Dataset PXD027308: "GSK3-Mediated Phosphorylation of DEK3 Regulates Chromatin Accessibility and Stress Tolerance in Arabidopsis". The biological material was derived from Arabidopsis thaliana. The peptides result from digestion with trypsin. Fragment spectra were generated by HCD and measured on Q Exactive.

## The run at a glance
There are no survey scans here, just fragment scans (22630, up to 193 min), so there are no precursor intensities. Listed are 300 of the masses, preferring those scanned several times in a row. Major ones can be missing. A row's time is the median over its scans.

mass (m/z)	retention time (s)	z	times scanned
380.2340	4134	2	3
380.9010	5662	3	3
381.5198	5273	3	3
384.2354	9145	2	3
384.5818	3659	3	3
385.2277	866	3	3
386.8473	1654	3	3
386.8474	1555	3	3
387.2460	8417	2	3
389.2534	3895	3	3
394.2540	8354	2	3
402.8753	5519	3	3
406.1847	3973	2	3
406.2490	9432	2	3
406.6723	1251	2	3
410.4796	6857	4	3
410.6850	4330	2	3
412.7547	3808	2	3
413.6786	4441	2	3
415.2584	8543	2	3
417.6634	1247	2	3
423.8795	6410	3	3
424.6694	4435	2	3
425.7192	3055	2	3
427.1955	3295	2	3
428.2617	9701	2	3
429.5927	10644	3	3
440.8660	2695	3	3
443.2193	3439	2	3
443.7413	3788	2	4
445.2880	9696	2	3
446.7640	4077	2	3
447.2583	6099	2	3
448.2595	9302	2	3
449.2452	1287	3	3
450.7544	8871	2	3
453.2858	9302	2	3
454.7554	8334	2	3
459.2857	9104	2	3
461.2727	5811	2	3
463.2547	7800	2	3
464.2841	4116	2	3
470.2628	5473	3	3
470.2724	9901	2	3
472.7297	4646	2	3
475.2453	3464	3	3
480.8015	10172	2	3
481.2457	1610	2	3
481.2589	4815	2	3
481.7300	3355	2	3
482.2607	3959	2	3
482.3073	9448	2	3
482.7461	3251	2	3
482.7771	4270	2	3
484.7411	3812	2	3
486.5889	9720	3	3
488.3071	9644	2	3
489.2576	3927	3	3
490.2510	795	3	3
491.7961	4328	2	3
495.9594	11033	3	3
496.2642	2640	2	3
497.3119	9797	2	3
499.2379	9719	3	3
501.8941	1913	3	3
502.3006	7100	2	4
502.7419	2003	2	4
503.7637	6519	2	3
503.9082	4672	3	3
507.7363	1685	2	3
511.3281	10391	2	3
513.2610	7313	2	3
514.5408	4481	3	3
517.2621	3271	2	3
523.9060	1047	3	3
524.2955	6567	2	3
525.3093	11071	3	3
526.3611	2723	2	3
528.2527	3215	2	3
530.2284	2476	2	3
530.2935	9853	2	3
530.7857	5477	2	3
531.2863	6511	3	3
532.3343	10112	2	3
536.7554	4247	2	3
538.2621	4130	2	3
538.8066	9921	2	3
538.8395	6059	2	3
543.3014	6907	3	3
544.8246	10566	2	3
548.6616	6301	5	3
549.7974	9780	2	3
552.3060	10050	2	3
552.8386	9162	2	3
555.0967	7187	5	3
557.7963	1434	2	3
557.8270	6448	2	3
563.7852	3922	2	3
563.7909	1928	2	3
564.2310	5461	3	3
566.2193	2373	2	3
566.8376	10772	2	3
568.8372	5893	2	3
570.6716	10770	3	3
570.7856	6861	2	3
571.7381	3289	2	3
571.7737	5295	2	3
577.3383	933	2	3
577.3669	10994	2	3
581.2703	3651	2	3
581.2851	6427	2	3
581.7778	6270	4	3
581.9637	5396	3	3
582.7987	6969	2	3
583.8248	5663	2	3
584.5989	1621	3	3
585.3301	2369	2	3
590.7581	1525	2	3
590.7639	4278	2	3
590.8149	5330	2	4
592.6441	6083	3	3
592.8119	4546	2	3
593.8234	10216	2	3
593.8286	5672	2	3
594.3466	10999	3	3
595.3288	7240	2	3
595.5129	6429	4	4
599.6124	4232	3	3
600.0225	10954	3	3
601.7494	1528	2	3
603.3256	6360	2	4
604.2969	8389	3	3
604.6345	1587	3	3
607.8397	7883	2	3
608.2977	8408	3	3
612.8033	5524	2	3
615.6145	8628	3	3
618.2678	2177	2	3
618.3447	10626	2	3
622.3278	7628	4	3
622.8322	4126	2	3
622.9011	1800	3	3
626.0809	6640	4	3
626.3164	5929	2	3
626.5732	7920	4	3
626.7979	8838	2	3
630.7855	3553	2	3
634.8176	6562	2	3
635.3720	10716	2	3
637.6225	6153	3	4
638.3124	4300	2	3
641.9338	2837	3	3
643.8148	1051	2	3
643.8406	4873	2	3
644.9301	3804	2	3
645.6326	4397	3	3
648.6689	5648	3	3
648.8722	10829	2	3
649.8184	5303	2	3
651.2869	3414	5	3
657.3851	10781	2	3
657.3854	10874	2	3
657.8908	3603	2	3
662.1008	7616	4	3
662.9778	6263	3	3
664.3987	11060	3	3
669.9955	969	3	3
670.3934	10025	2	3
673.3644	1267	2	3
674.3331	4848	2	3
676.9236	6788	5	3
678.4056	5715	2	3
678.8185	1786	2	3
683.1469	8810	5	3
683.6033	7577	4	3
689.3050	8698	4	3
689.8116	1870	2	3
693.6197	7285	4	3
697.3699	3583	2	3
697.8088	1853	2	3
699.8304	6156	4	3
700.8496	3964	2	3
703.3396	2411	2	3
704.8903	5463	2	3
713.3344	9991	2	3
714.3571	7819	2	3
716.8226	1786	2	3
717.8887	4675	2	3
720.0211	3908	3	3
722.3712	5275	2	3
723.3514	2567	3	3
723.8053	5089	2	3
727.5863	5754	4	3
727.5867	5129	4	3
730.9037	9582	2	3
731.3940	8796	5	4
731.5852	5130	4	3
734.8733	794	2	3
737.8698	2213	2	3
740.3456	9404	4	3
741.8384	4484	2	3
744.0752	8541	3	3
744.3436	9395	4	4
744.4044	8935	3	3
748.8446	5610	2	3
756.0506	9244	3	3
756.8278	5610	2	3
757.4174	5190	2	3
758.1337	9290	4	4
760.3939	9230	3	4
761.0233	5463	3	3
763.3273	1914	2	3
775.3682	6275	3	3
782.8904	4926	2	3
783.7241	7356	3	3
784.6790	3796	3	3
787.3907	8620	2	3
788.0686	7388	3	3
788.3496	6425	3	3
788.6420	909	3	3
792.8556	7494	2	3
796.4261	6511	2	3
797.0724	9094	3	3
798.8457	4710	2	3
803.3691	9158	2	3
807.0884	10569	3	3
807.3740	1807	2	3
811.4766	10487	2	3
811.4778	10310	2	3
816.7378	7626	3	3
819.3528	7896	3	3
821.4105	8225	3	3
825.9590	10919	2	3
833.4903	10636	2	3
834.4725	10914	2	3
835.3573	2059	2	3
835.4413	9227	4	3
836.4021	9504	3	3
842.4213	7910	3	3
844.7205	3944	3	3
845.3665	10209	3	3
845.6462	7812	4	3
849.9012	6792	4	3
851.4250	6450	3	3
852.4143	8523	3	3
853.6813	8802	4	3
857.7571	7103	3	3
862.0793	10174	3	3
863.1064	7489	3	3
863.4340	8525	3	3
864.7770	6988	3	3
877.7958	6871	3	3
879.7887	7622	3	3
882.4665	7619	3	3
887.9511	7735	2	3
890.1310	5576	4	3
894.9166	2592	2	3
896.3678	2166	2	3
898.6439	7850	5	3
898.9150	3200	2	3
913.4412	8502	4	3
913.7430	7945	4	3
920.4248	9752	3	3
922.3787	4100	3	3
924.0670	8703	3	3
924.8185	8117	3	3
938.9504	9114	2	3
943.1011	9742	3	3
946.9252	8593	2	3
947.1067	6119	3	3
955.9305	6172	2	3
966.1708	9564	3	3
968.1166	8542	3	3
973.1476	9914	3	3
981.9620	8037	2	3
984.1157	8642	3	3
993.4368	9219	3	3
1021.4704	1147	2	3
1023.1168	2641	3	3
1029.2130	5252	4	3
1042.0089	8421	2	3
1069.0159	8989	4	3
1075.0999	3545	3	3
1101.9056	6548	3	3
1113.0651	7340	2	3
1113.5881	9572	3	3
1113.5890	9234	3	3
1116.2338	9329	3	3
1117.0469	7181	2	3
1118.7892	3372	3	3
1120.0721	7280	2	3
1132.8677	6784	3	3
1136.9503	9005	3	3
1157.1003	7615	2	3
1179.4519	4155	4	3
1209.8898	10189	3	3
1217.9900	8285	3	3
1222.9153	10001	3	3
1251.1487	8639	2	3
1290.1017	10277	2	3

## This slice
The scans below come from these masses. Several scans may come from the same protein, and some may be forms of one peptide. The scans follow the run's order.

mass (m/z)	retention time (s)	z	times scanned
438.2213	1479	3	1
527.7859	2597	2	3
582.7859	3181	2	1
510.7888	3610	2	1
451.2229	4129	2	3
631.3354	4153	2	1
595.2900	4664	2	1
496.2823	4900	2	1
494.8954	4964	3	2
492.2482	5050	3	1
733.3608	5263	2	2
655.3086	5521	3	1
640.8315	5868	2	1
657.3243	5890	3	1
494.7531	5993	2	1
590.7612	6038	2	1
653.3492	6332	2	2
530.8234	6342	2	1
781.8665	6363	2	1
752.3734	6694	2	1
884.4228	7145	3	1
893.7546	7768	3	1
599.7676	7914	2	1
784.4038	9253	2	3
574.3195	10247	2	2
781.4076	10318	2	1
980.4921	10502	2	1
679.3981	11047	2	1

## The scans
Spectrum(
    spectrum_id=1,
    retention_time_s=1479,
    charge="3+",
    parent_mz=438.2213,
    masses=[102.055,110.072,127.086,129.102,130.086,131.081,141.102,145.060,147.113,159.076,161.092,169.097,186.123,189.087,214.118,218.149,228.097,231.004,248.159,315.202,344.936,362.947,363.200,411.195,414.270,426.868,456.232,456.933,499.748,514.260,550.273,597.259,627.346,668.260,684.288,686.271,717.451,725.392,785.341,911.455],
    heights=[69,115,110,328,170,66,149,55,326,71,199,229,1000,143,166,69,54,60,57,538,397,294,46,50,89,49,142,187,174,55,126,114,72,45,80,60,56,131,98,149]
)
Identified fragments: 147.113 y1 +K, 218.149 y2 +A, 315.202 y3 +P, 414.270 y4 +V, 725.392 y7 +SSH, 363.200 y7++, 911.455 y9 +GE, 456.232 y9++, 499.748 y10++ +S, 550.273 y11++ +T, 214.118 b2 +NV, 129.102 y1-H2O, 130.086 y1-NH3, 186.123 a2, 141.102 int. PA-CO, 145.060 int. SG, 161.092 int. TS-CO, 169.097 int. PA, 189.087 int. TS, 411.195 int. SSHV, 102.055 E immonium, 110.072 H immonium
Best match: NVTSGESSHVPAK
Posterior probability: 0.99
Other candidates: none in contention
Protein: DEK domain-containing chromatin-associated protein 1 (DEK1, Q9SMM8)

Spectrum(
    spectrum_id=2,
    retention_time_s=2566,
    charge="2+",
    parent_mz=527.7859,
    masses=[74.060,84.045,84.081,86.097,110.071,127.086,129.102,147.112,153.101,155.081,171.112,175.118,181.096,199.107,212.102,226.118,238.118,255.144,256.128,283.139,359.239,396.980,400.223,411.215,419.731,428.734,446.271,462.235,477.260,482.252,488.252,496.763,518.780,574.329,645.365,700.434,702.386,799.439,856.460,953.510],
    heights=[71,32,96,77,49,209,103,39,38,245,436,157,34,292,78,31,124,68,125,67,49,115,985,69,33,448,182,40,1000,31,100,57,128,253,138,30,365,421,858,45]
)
Identified fragments: 175.118 y1 +R, 359.239 y3 +AL, 446.271 y4 +S, 574.329 y5 +Q, 645.365 y6 +A, 702.386 y7 +G, 799.439 y8 +P, 400.223 y8++, 856.460 y9 +G, 428.734 y9++, 953.510 y10 +P, 477.260 y10++, 199.107 b2 +TP, 256.128 b3 +G, 419.731 y9-H2O++, 181.096 b2-H2O, 238.118 b3-H2O, 74.060 a1, 171.112 a2, 518.780 parent-H2O++, 127.086 int. PG-CO, 155.081 int. PG, 212.102 int. GPG, 226.118 int. PGA, 283.139 int. GPGA, 84.045 Q-NH3 immonium, 86.097 L/I immonium
Best match: TPGPGAQSALR
Posterior probability: 0.99
Other candidates: none in contention
Protein: Small ribosomal subunit protein uS11z (RPS14A, Q9SIH0) (or a close relative)

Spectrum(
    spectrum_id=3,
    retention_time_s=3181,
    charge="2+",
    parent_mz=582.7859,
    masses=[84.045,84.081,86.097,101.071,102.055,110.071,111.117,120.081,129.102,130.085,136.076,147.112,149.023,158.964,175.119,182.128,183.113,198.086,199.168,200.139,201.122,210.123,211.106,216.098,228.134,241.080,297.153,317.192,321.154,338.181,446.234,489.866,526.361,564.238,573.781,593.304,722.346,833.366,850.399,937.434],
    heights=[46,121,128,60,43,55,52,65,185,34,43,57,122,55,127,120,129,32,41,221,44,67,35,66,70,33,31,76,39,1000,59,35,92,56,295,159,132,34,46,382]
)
Identified fragments: 175.119 y1 +R, 317.192 y3 +AA, 446.234 y4 +E, 593.304 y5 +F, 297.153 y5++, 722.346 y6 +E, 850.399 y7 +Q, 937.434 y8 +S, 228.134 b2 +QV, 210.123 b2-H2O, 211.106 b2-NH3, 101.071 a1, 200.139 a2, 573.781 parent-H2O++, 198.086 int. SQ-H2O, 216.098 int. SQ, 84.045 E-H2O immonium, 102.055 E immonium, 120.081 F immonium
Best match: QVSQEFEAAR
Posterior probability: 0.99
Other candidates: none in contention
Protein: Structural maintenance of chromosomes protein 1 (SMC1, Q6Q1P4)

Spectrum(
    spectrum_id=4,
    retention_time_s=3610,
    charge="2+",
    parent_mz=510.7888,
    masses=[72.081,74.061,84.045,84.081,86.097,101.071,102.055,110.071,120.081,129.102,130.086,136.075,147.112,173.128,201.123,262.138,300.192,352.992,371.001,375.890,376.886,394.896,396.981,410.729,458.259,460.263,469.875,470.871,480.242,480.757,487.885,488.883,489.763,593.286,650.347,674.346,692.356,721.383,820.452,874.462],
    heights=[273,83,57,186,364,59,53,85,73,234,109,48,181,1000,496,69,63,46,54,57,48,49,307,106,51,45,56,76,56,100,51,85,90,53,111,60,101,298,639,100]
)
Identified fragments: 147.112 y1 +K, 480.242 y4 +PVD[+21.9819], 650.347 y6 +AV, 721.383 y7 +A, 820.452 y8 +V, 410.729 y8++, 460.263 y9++ +V, 201.123 b2 +TV, 300.192 b3 +V, 874.462 b9, 129.102 y1-H2O, 130.086 y1-NH3, 74.061 a1, 173.128 a2, 72.081 V immonium, 84.081 K-NH3 immonium
Best match: TVVAAVPVDK + a sodium ion in place of a proton (+21.982 Da) (site open)
Posterior probability: 0.90
Other candidates: none in contention
Protein: Large ribosomal subunit protein cL37 (PSRP5, Q9LER7)

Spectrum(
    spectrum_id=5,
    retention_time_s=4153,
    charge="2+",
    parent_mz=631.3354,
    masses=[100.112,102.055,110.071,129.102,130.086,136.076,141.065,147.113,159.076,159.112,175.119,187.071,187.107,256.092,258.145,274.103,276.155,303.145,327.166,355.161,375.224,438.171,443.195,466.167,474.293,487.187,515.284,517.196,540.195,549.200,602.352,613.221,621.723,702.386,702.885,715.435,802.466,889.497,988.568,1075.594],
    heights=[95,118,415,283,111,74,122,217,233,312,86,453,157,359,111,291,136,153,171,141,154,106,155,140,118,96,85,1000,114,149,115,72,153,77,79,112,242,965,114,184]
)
Identified fragments: 147.113 y1 +K, 276.155 y2 +E, 375.224 y3 +V, 474.293 y4 +V, 602.352 y5 +Q, 715.435 y6 +I, 802.466 y7 +S, 889.497 y8 +S, 988.568 y9 +V, 1075.594 y10 +S, 187.071 b2 +GE, 274.103 b3 +S, 129.102 y1-H2O, 130.086 y1-NH3, 258.145 y2-H2O, 256.092 b3-H2O, 355.161 b4-H2O, 159.076 a2, 159.112 int. SV-CO, 187.107 int. SV, 102.055 E immonium
Best match: GESVSSIQVVEK
Posterior probability: 0.99
Other candidates: none in contention
Protein: WRC domain-containing protein (At2g42040, A0A654F2C6)

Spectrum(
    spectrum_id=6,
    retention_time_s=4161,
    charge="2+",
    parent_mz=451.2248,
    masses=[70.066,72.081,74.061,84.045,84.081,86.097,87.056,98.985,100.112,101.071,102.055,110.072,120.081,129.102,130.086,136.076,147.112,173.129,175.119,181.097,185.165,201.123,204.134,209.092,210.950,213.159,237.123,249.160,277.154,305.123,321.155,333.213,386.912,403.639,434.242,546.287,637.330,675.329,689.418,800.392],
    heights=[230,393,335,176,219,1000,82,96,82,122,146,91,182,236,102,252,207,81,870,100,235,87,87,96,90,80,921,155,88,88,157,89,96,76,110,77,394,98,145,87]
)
Identified fragments: 147.112 y1 +K, 637.330 y5, 800.392 y6 +Y, 129.102 y1-H2O, 130.086 y1-NH3, 74.061 a1, 237.123 a2, 72.081 V immonium, 84.081 K-NH3 immonium, 87.056 N immonium, 136.076 Y immonium
Best match: TYNYNVK
Posterior probability: 0.90
Other candidates: none in contention
Protein: GW domain-containing protein (AXX17_ATUG01200, A0A178U819)

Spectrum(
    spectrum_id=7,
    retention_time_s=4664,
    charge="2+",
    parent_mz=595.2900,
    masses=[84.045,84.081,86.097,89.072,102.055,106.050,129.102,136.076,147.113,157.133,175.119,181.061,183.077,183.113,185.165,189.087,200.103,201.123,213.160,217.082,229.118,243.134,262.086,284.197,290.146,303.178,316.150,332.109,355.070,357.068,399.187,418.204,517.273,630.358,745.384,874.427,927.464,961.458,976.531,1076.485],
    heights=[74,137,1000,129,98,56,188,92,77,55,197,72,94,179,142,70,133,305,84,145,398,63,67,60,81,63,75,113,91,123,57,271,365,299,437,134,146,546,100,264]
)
Identified fragments: 175.119 y1 +R, 290.146 y2 +D, 418.204 y3 +Q, 517.273 y4 +V, 630.358 y5 +L, 745.384 y6 +D, 874.427 y7 +E, 961.458 y8 +S, 1076.485 y9 +D, 229.118 b2 +LD, 316.150 b3 +S, 201.123 a2, 185.165 int. LV-CO, 189.087 int. SE-CO, 213.160 int. LV, 217.082 int. SE, 332.109 int. DSE, 84.045 E-H2O immonium, 86.097 L/I immonium, 102.055 E immonium
Best match: LDSEDLVQDR
Posterior probability: 0.99
Other candidates: none in contention
Protein: PWWP domain-containing protein 2 (PDP2, Q9SF36)

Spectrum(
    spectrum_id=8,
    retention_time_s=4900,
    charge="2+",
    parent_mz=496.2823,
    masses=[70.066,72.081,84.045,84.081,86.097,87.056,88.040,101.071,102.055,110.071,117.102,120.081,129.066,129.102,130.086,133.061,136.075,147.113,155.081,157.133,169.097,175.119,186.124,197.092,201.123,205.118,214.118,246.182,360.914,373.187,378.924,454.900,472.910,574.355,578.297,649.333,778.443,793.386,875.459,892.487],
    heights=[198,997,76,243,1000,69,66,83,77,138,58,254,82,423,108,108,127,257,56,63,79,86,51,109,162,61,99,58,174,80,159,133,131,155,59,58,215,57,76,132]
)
Identified fragments: 147.113 y1 +K, 246.182 y2 +V, 574.355 y5 +TNL, 778.443 y7 +GF, 892.487 y8 +N, 214.118 b2 +VN, 129.102 y1-H2O, 130.086 y1-NH3, 875.459 y8-NH3, 197.092 b2-NH3, 186.124 a2, 72.081 V immonium, 84.081 K-NH3 immonium, 86.097 L/I immonium, 87.056 N immonium, 120.081 F immonium
Best match: VNGFTNLVK
Posterior probability: 0.99
Other candidates: none in contention
Protein: PWWP domain-containing protein 2 (PDP2, Q9SF36)

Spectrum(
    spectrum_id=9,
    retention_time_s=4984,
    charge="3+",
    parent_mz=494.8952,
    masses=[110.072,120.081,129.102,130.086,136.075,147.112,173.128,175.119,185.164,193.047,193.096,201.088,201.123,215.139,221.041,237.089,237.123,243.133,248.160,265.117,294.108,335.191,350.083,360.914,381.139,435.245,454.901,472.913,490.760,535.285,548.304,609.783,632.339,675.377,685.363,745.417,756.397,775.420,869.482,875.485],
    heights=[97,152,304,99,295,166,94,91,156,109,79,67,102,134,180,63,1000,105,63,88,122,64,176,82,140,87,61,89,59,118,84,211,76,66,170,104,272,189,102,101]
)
Identified fragments: 147.112 y1 +K, 248.160 y2 +T, 335.191 y3 +S, 548.304 y5 +NV, 685.363 y6 +H, 756.397 y7 +A, 869.482 y8 +I, 435.245 y8++, 535.285 y10++ +AE, 609.783 y11++ +C[+45.9877], 265.117 b2 +TY, 129.102 y1-H2O, 130.086 y1-NH3, 490.760 y9-H2O++, 237.123 a2, 193.047 int. C[+45.9877]A-CO, 201.088 int. AE, 215.139 int. EI-CO, 221.041 int. C[+45.9877]A, 243.133 int. EI, 350.083 int. C[+45.9877]AE, 110.072 H immonium, 136.075 Y immonium
Best match: TYC[+45.9877]AEIAHNVSTK
Posterior probability: 0.90
Other candidates: none in contention
Protein: Large ribosomal subunit protein eL32z (RPL32A, P49211)

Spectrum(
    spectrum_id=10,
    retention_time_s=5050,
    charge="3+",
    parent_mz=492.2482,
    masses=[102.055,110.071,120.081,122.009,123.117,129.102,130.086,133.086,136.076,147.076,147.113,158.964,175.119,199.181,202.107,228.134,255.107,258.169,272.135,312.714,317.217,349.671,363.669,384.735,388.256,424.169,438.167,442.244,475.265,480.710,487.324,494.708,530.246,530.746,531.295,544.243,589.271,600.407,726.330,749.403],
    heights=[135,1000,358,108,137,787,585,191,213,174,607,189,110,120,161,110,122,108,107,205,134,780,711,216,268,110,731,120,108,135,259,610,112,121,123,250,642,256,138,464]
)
Identified fragments: 147.113 y1 +K, 317.217 y3 +GL, 388.256 y4 +A, 487.324 y5 +V, 600.407 y6 +L, 749.403 y7 +C[+45.9877], 272.135 b2 +DR, 589.271 b5 +PYG, 726.330 b6 +H, 363.669 b6++, 438.167 b7++ +C[+45.9877], 494.708 b8++ +L, 544.243 b9++ +V, 129.102 y1-H2O, 130.086 y1-NH3, 255.107 b2-NH3, 228.134 int. VAG, 110.071 H immonium, 136.076 Y immonium
Best match: DRPYGHC[+45.9877]LVAGLK
Posterior probability: 0.90
Other candidates: none in contention
Protein: Large ribosomal subunit protein eL27x (RPL27C, P51419)

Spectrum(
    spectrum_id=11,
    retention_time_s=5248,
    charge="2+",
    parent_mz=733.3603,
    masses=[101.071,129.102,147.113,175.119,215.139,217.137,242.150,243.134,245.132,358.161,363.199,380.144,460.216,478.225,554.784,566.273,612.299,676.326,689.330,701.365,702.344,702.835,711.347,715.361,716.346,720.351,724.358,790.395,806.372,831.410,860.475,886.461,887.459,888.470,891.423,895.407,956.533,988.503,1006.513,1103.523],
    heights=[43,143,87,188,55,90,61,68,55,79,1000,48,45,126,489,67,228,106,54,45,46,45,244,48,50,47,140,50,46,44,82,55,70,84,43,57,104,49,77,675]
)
Identified fragments: 175.119 y1 +R, 363.199 y3 +ST, 478.225 y4 +D, 676.326 y6 +PT, 886.461 y8 +PI, 612.299 y11++ +D[+21.9819]VT, 243.134 b2 +IE, 380.144 b3 +D[+21.9819], 790.395 b7, 887.459 b8 +P, 988.503 b9 +T, 1103.523 b10 +D, 460.216 y4-H2O, 215.139 a2, 724.358 parent-H2O++
Best match: IEDVTPIPTDSTR + a sodium ion in place of a proton (+21.982 Da) (site open)
Posterior probability: 0.90
Other candidates: none in contention
Protein: Small ribosomal subunit protein uS11z (RPS14A, Q9SIH0) (or a close relative)

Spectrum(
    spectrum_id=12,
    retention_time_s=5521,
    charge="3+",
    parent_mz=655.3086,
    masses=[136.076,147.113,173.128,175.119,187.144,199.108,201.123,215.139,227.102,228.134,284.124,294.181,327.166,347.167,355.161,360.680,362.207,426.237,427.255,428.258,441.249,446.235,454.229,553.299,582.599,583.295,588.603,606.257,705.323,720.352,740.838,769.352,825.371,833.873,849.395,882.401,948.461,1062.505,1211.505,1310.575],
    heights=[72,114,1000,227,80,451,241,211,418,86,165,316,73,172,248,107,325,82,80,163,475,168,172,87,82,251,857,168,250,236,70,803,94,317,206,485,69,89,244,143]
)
Identified fragments: 175.119 y1 +R, 347.167 y3 +GD, 446.235 y4 +V, 583.295 y5 +H, 720.352 y6 +H, 360.680 y6++, 849.395 y7 +E, 948.461 y8 +V, 1062.505 y9 +N, 1211.505 y10 +C[+45.9877], 606.257 y10++, 1310.575 y11 +V, 705.323 y12++ +V, 740.838 y13++ +A, 769.352 y14++ +G, 833.873 y15++ +E, 882.401 y16++ +P, 588.603 y16+++, 201.123 b2 +SI, 173.128 a2, 199.108 int. PE-CO, 227.102 int. PE, 228.134 int. GAV, 284.124 int. PEG, 355.161 int. PEGA, 454.229 int. PEGAV, 553.299 int. PEGAVV
Best match: SIPEGAVVC[+45.9877]NVEHHVGDR
Posterior probability: 0.90
Other candidates: none in contention
Protein: Large ribosomal subunit protein uL2z (RPL8A, P46286)

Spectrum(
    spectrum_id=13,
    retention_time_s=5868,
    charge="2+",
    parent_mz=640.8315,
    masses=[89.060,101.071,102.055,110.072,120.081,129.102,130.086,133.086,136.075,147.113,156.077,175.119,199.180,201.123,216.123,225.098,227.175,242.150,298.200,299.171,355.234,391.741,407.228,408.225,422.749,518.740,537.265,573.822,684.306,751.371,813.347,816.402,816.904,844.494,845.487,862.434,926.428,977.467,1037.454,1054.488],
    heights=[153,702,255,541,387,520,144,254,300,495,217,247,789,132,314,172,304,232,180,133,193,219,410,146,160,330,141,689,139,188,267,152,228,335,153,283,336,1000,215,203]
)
Identified fragments: 147.113 y1 +K, 408.225 y3 +NF, 537.265 y4 +E, 684.306 y5 +M[+15.9949], 813.347 y6 +E, 926.428 y7 +L, 1054.488 y8 +Q, 227.175 b2 +IL, 355.234 b3 +Q, 129.102 y1-H2O, 130.086 y1-NH3, 862.434 y7-CH4SO, 1037.454 y8-NH3, 518.740 y8-H2O++, 199.180 a2, 101.071 Q immonium, 102.055 E immonium, 120.081 F immonium
Best match: ILQLEM[+15.9949]ENFK
Posterior probability: 0.99
Other candidates: none in contention
Protein: Structural maintenance of chromosomes protein 1 (SMC1, Q6Q1P4)

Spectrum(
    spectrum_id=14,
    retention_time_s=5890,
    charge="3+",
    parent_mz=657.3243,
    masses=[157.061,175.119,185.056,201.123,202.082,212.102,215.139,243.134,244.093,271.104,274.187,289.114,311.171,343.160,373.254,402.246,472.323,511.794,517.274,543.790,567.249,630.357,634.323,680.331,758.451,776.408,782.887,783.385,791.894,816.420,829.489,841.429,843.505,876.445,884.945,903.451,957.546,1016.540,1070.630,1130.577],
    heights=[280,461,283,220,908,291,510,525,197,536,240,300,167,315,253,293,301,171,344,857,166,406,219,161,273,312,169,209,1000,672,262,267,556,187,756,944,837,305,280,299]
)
Identified fragments: 175.119 y1 +R, 274.187 y2 +V, 402.246 y3 +Q, 517.274 y4 +D, 630.357 y5 +L, 816.420 y7 +GE, 903.451 y8 +S, 1016.540 y9 +L, 1130.577 y10 +N, 634.323 y11++ +H, 791.894 y14++ +SLD, 841.429 y15++ +V, 884.945 y16++ +S, 202.082 b2 +SN, 289.114 b3 +S, 782.887 y14-H2O++, 783.385 y14-NH3++, 185.056 b2-NH3, 271.104 b3-H2O, 201.123 int. SL, 215.139 int. EL-CO, 243.134 int. EL, 244.093 int. DQ, 343.160 int. DQV
Best match: SNSVSLDHNLSGELDQVR
Posterior probability: 0.99
Other candidates: none in contention
Protein: PWWP domain-containing protein 2 (PDP2, Q9SF36)

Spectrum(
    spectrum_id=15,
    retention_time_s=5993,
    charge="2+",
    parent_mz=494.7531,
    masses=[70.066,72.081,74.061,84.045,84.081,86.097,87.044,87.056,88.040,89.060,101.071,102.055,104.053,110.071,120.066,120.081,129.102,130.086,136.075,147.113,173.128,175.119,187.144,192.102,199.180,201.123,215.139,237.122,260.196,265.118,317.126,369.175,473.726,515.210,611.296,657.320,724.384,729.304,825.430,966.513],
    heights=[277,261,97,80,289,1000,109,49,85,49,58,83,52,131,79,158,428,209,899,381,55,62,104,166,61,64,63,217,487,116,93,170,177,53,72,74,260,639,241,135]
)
Identified fragments: 147.113 y1 +K, 260.196 y2 +L, 611.296 y5 +D[+21.9819]VD, 724.384 y6 +L, 825.430 y7 +T, 265.118 b2 +YT, 515.210 b4 +LD[+21.9819], 729.304 b6 +VD, 129.102 y1-H2O, 130.086 y1-NH3, 237.122 a2, 187.144 int. TL-CO, 215.139 int. TL, 72.081 V immonium, 74.061 T immonium, 84.081 K-NH3 immonium, 86.097 L/I immonium, 88.040 D immonium, 136.075 Y immonium
Best match: YTLDVDLK + a sodium ion in place of a proton (+21.982 Da) (site open)
Posterior probability: 0.90
Other candidates: none in contention
Protein: Large ribosomal subunit protein eL27x (RPL27C, P51419) (or a close relative)

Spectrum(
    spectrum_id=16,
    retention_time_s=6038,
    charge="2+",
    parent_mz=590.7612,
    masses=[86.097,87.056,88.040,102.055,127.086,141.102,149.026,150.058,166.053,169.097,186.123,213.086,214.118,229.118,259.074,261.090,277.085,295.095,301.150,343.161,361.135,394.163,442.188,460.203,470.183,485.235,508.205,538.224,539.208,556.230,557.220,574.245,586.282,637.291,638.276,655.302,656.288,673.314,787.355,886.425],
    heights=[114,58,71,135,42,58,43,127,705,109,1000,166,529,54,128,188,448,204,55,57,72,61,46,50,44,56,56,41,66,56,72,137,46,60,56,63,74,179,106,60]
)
Identified fragments: 166.053 y1 +M[+15.9949], 295.095 y2 +E, 394.163 y3 +V, 508.205 y4 +N, 214.118 b2 +NV, 301.150 b3 +S, 574.245 b6 +TGD, 673.314 b7 +V, 787.355 b8 +N, 886.425 b9 +V, 277.085 y2-H2O, 442.188 b5-NH3, 556.230 b6-H2O, 557.220 b6-NH3, 655.302 b7-H2O, 656.288 b7-NH3, 87.056 a1, 186.123 a2, 229.118 int. VE, 343.161 int. NVE, 361.135 int. STGD, 88.040 D immonium, 102.055 E immonium
Best match: NVSTGDVNVEM[+15.9949]
Posterior probability: 0.99
Other candidates: none in contention

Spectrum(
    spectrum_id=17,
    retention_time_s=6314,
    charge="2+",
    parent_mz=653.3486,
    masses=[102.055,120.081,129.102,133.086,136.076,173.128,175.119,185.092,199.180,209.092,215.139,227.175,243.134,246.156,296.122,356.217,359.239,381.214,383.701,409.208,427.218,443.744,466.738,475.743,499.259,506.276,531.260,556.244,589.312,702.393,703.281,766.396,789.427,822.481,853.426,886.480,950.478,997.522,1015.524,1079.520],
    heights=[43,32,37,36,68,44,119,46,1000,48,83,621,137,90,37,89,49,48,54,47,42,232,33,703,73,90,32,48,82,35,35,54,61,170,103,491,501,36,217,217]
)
Identified fragments: -
Best match: not identified

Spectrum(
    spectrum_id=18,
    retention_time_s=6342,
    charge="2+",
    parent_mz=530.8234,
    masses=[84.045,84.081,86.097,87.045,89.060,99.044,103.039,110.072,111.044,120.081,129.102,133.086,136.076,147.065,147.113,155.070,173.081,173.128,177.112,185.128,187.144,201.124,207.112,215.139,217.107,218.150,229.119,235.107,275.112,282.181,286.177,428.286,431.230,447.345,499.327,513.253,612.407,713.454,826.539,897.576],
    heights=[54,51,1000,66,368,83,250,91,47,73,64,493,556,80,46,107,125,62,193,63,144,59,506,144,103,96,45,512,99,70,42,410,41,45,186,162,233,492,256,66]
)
Identified fragments: 147.113 y1 +K, 218.150 y2 +A, 428.286 y4 +PI, 499.327 y5 +A, 612.407 y6 +L, 713.454 y7 +T, 826.539 y8 +I, 897.576 y9 +A, 235.107 b2 +YA, 129.102 y1-H2O, 201.124 y2-NH3, 431.230 b4-H2O, 207.112 a2, 185.128 int. AI, 187.144 int. IT-CO, 215.139 int. IT, 282.181 int. LAP, 286.177 int. AIT, 84.081 K-NH3 immonium, 86.097 L/I immonium, 136.076 Y immonium
Best match: YAITLAPIAK
Posterior probability: 0.99
Other candidates: none in contention
Protein: H/ACA ribonucleoprotein complex subunit 2-like protein (At5g08180, Q9LEY9)

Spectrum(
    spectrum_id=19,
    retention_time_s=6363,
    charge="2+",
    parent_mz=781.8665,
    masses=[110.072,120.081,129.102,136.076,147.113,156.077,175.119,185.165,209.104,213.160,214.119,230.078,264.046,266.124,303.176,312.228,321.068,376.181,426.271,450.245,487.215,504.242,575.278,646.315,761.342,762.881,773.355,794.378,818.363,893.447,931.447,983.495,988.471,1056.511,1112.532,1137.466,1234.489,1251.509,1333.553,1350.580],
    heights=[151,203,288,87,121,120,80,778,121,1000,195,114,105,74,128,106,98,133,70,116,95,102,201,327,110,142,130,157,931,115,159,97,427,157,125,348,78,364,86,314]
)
Identified fragments: 147.113 y1 +K, 376.181 y3 +ND, 504.242 y4 +Q, 646.315 y6 +AA, 761.342 y7 +D, 818.363 y8 +G, 931.447 y9 +I, 1137.466 y11 +C[+45.9877]G, 1251.509 y12 +N, 1350.580 y13 +V, 213.160 b2 +IV, 312.228 b3 +V, 426.271 b4 +N, 129.102 y1-H2O, 487.215 y4-NH3, 1234.489 y12-NH3, 1333.553 y13-NH3, 185.165 a2, 773.355 parent-NH3++, 214.119 int. VN, 230.078 int. ND, 264.046 int. NC[+45.9877], 321.068 int. NC[+45.9877]G
Best match: IVVNC[+45.9877]GIGDAAQNDK
Posterior probability: 0.90
Other candidates: none in contention
Protein: Large ribosomal subunit protein uL5c (RPL5, O04603)

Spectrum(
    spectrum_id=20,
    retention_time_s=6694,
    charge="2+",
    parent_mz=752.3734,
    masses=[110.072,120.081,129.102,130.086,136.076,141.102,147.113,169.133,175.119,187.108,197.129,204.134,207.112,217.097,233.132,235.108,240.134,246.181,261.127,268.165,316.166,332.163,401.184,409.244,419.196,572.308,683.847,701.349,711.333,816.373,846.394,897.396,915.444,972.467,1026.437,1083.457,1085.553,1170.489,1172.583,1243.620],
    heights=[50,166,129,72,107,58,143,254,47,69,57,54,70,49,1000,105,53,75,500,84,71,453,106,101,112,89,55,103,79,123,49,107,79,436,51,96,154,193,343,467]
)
Identified fragments: 147.113 y1 +K, 246.181 y2 +V, 409.244 y3 +Y, 572.308 y4 +Y, 701.349 y5 +E, 816.373 y6 +D, 915.444 y7 +V, 972.467 y8 +G, 1085.553 y9 +L, 1172.583 y10 +S, 1243.620 y11 +A, 261.127 b2 +M[+15.9949]I, 332.163 b3 +A, 419.196 b4 +S, 129.102 y1-H2O, 130.086 y1-NH3, 197.129 b2-CH4SO, 268.165 b3-CH4SO, 401.184 b4-H2O, 233.132 a2, 136.076 Y immonium
Best match: M[+15.9949]IASLGVDEYYVK
Posterior probability: 0.99
Other candidates: none in contention
Protein: Probable transcription factor At1g61730 (At1g61730, Q9SYA9)

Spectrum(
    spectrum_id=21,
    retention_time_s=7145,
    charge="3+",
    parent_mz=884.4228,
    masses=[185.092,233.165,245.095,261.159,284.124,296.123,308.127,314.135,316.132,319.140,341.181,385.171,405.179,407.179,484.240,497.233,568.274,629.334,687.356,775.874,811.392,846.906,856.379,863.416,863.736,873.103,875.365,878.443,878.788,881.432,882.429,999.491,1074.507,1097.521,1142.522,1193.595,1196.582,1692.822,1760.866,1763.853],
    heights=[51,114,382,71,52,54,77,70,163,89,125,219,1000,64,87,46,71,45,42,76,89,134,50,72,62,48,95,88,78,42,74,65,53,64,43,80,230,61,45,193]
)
Identified fragments: 308.127 y3 +M[+15.9949]AA, 405.179 y4 +P, 687.356 b6, 1097.521 b9 +GW[+3.9949]Y, 1196.582 b10 +V, 775.874 b14++, 811.392 b15++ +A, 1692.822 b16 +A, 846.906 b16++, 1763.853 b17 +A, 882.429 b17++, 1074.507 b21++, 341.181 y4-CH4SO, 185.092 int. PS, 245.095 int. PM[+15.9949], 284.124 int. PDA, 296.123 int. PSE-H2O, 314.135 int. PSE, 316.132 int. PM[+15.9949]A, 385.171 int. APSE, 484.240 int. PSEAV, 497.233 int. PDAAAA
Best match: AVEIHHGW[+3.9949]YVPDAAAAAPSEAVPM[+15.9949]AA
Posterior probability: 0.35
Other candidates: none in contention
Protein: Small ribosomal subunit protein bS20c (RPS20, Q9ASV6), if the peptide is right

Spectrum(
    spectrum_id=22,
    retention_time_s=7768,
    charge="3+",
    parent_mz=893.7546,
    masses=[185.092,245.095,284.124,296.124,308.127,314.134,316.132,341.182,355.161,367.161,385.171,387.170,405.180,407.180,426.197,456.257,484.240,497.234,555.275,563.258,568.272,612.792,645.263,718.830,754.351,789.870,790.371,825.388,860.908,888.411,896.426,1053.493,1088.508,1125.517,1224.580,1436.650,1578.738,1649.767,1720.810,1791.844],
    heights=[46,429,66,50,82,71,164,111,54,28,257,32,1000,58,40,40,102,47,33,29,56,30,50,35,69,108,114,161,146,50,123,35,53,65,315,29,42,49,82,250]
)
Identified fragments: 308.127 y3 +M[+15.9949]AA, 405.180 y4 +P, 888.411 y9, 1125.517 b9, 563.258 b9++, 1224.580 b10 +V, 612.792 b10++, 1436.650 b12 +PD, 718.830 b12++, 754.351 b13++ +A, 1578.738 b14 +A, 789.870 b14++, 1649.767 b15 +A, 825.388 b15++, 1720.810 b16 +A, 860.908 b16++, 1791.844 b17 +A, 896.426 b17++, 1088.508 b21++, 341.182 y4-CH4SO, 387.170 y4-H2O, 185.092 int. PS, 245.095 int. PM[+15.9949], 284.124 int. PDA, 296.124 int. PSE-H2O, 314.134 int. PSE, 316.132 int. PM[+15.9949]A, 355.161 int. PDAA, 385.171 int. APSE, 426.197 int. PDAAA, 484.240 int. PSEAV, 497.234 int. PDAAAA, 790.371 b14++ isotope
Best match: AVEIHHGW[+31.9898]YVPDAAAAAPSEAVPM[+15.9949]AA
Posterior probability: 0.30
Other candidates: none in contention
Protein: Small ribosomal subunit protein bS20c (RPS20, Q9ASV6), if the peptide is right

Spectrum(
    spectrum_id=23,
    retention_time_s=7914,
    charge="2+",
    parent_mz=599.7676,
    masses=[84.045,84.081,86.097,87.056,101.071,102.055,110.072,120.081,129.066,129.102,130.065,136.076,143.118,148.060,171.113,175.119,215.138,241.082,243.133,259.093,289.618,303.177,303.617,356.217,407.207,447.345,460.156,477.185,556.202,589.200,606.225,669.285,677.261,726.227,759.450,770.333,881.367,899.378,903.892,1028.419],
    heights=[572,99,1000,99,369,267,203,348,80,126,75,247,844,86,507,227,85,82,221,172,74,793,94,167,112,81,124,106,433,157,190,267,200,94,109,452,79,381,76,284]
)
Identified fragments: 175.119 y1 +R, 407.207 y3 +TM, 556.202 y4 +C[+45.9877], 669.285 y5 +L, 770.333 y6 +T, 899.378 y7 +E, 1028.419 y8 +E, 171.113 b2 +GL, 881.367 y7-H2O, 143.118 a2, 215.138 int. TL, 241.082 int. EE-H2O, 243.133 int. LE, 259.093 int. EE, 84.045 E-H2O immonium, 86.097 L/I immonium, 102.055 E immonium
Best match: GLEETLC[+45.9877]TMR
Posterior probability: 0.90
Other candidates: none in contention
Protein: 12S seed storage protein CRB (CRB, P15456)

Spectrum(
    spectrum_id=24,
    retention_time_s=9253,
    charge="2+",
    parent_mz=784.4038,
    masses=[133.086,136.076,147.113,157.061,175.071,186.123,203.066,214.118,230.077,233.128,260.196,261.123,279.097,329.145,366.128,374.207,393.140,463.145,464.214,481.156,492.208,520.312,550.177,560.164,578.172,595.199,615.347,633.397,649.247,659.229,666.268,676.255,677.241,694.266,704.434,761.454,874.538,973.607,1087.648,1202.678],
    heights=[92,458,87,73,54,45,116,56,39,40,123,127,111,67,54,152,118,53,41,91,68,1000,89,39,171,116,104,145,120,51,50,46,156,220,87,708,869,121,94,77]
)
Identified fragments: 147.113 y1 +K, 260.196 y2 +L, 520.312 y4 +PY, 633.397 y5 +L, 704.434 y6 +A, 761.454 y7 +G, 874.538 y8 +I, 973.607 y9 +V, 1087.648 y10 +N, 1202.678 y11 +D, 203.066 b2 +SD, 366.128 b3 +Y, 481.156 b4 +D, 595.199 b5 +N, 694.266 b6 +V, 463.145 b4-H2O, 578.172 b5-NH3, 676.255 b6-H2O, 677.241 b6-NH3, 175.071 a2, 666.268 a6, 186.123 int. NV-CO, 214.118 int. NV, 230.077 int. DN, 233.128 int. PY-CO, 261.123 int. PY, 279.097 int. DY, 329.145 int. DNV, 374.207 int. LPY, 393.140 int. YDN, 492.208 int. YDNV, 136.076 Y immonium
Best match: SDYDNVIGALPYLK
Posterior probability: 0.99
Other candidates: none in contention
Protein: Large ribosomal subunit protein bL35c (RPL35, Q8VZ55)

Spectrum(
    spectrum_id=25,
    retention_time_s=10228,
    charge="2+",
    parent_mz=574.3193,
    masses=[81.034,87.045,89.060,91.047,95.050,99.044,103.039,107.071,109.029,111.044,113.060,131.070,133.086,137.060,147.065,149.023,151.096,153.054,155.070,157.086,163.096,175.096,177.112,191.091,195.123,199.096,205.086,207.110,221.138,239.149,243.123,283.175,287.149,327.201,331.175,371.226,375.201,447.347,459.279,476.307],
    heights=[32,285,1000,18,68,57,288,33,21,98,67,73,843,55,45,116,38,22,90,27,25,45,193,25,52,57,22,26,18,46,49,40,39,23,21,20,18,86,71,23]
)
Identified fragments: -
Best match: unknown

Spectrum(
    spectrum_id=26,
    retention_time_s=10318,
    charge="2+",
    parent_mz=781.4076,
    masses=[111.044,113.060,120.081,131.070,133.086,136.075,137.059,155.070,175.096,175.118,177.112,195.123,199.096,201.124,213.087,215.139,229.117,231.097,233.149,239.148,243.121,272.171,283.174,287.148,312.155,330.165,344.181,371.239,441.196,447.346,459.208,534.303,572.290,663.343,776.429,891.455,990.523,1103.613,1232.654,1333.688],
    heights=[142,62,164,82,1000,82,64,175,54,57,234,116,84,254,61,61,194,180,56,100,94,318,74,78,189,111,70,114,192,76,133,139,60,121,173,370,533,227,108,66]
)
Identified fragments: 175.118 y1 +R, 272.171 y2 +P, 371.239 y3 +V, 534.303 y4 +Y, 663.343 y5 +E, 776.429 y6 +L, 891.455 y7 +D, 990.523 y8 +V, 1103.613 y9 +I, 1232.654 y10 +E, 1333.688 y11 +T, 229.117 b2 +DL, 330.165 b3 +T, 459.208 b4 +E, 572.290 b5 +I, 312.155 b3-H2O, 441.196 b4-H2O, 201.124 a2, 213.087 int. TE-H2O, 215.139 int. LT, 231.097 int. TE, 344.181 int. LTE, 136.075 Y immonium
Best match: DLTEIVDLEYVPR
Posterior probability: 0.99
Other candidates: none in contention
Protein: hypothetical protein (AT9943_LOCUS8568, A0A7G2EGL1)

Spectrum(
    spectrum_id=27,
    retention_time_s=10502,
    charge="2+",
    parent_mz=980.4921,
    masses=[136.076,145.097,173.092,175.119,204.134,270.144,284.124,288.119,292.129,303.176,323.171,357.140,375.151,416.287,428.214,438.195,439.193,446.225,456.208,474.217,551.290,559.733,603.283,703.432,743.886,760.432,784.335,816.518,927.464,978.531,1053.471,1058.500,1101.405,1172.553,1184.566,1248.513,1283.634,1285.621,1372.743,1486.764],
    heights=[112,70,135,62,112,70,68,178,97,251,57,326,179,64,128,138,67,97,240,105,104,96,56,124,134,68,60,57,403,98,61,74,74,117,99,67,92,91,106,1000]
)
Identified fragments: 204.134 y2 +GK, 416.287 y4 +LV, 703.432 y7 +SSI, 816.518 y8 +L, 1486.764 y14, 743.886 y14++, 173.092 b2 +TA, 288.119 b3 +D, 375.151 b4 +S, 474.217 b5 +V, 357.140 b4-H2O, 456.208 b5-H2O, 145.097 a2, 446.225 a5
Best match: TADSVPDDDDLLSSILVGK
Posterior probability: 0.90
Other candidates: none in contention
Protein: Sister chromatid cohesion 1 protein 4 (SYN4, Q8W1Y0)

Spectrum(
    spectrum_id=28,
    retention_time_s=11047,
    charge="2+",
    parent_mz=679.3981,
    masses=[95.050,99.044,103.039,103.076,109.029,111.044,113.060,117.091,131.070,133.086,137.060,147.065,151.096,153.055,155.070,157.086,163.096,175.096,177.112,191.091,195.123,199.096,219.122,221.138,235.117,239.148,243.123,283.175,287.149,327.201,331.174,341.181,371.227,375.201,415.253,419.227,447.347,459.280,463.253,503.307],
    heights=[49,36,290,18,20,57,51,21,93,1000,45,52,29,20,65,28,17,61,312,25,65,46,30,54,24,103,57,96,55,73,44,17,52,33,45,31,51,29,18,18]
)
Identified fragments: -
Best match: no peptide assigned

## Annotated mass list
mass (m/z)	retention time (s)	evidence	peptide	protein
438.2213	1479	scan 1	NVTSGESSHVPAK	DEK1
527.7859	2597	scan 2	TPGPGAQSALR	RPS14A (or a close relative)
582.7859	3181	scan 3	QVSQEFEAAR	SMC1
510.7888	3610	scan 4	TVVAAVPVDK, carrying a sodium ion in place of a proton (+21.982 Da) at an undetermined site	PSRP5
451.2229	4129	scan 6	TYNYNVK	GW domain-containing protein (A0A178U819)
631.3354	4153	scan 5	GESVSSIQVVEK	WRC domain-containing protein (A0A654F2C6)
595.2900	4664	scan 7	LDSEDLVQDR	PDP2
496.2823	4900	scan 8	VNGFTNLVK	PDP2
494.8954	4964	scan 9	TYC[+45.9877]AEIAHNVSTK	RPL32A
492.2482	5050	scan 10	DRPYGHC[+45.9877]LVAGLK	RPL27C
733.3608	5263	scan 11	IEDVTPIPTDSTR and a sodium ion in place of a proton (+21.982 Da), position not fixed by the fragments	RPS14A (or a close relative)
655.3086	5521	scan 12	SIPEGAVVC[+45.9877]NVEHHVGDR	RPL8A
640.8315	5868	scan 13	ILQLEM[+15.9949]ENFK	SMC1
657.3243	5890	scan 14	SNSVSLDHNLSGELDQVR	PDP2
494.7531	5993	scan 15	YTLDVDLK + a sodium ion in place of a proton (+21.982 Da) (site open)	RPL27C (or a close relative)
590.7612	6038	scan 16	NVSTGDVNVEM[+15.9949]	-
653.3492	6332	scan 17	unassigned	-
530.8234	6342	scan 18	YAITLAPIAK	At5g08180
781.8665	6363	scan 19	IVVNC[+45.9877]GIGDAAQNDK	RPL5
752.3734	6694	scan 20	M[+15.9949]IASLGVDEYYVK	At1g61730
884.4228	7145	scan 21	AVEIHHGW[+3.9949]YVPDAAAAAPSEAVPM[+15.9949]AA (only a guess)	RPS20, if the peptide is right
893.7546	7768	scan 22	AVEIHHGW[+31.9898]YVPDAAAAAPSEAVPM[+15.9949]AA (only a guess)	RPS20, if the peptide is right
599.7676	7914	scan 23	GLEETLC[+45.9877]TMR	CRB
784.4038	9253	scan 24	SDYDNVIGALPYLK	RPL35
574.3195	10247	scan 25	probably an ethoxylated polymer, one of a series 44.026 Da apart in neutral mass	-
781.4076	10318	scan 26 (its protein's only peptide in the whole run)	DLTEIVDLEYVPR	hypothetical protein (A0A7G2EGL1) (rests on one peptide)
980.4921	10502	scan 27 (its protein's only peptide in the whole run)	TADSVPDDDDLLSSILVGK	SYN4 (rests on one peptide)
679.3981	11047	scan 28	unassigned	-

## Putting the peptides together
- Scans 2 and 11: 2 peptides of Small ribosomal subunit protein uS11z (RPS14A, Q9SIH0). These scans cover residues 106-116 and 128-140 of its 150 residues. Each could also come from a close relative.
- Scans 3 and 13: 2 peptides of Structural maintenance of chromosomes protein 1 (SMC1, Q6Q1P4). These scans cover residues 11-20 and 1017-1026 of its 1218 residues.
- Scans 7, 8 and 14: 3 peptides of PWWP domain-containing protein 2 (PDP2, Q9SF36). These scans cover residues 61-69, 141-150 and 627-644 of its 726 residues.
- Scans 10 and 15: 2 peptides of Large ribosomal subunit protein eL27x (RPL27C, P51419). These scans cover residues 35-47 and 85-92 of its 135 residues. 1 of the peptides could also come from a close relative.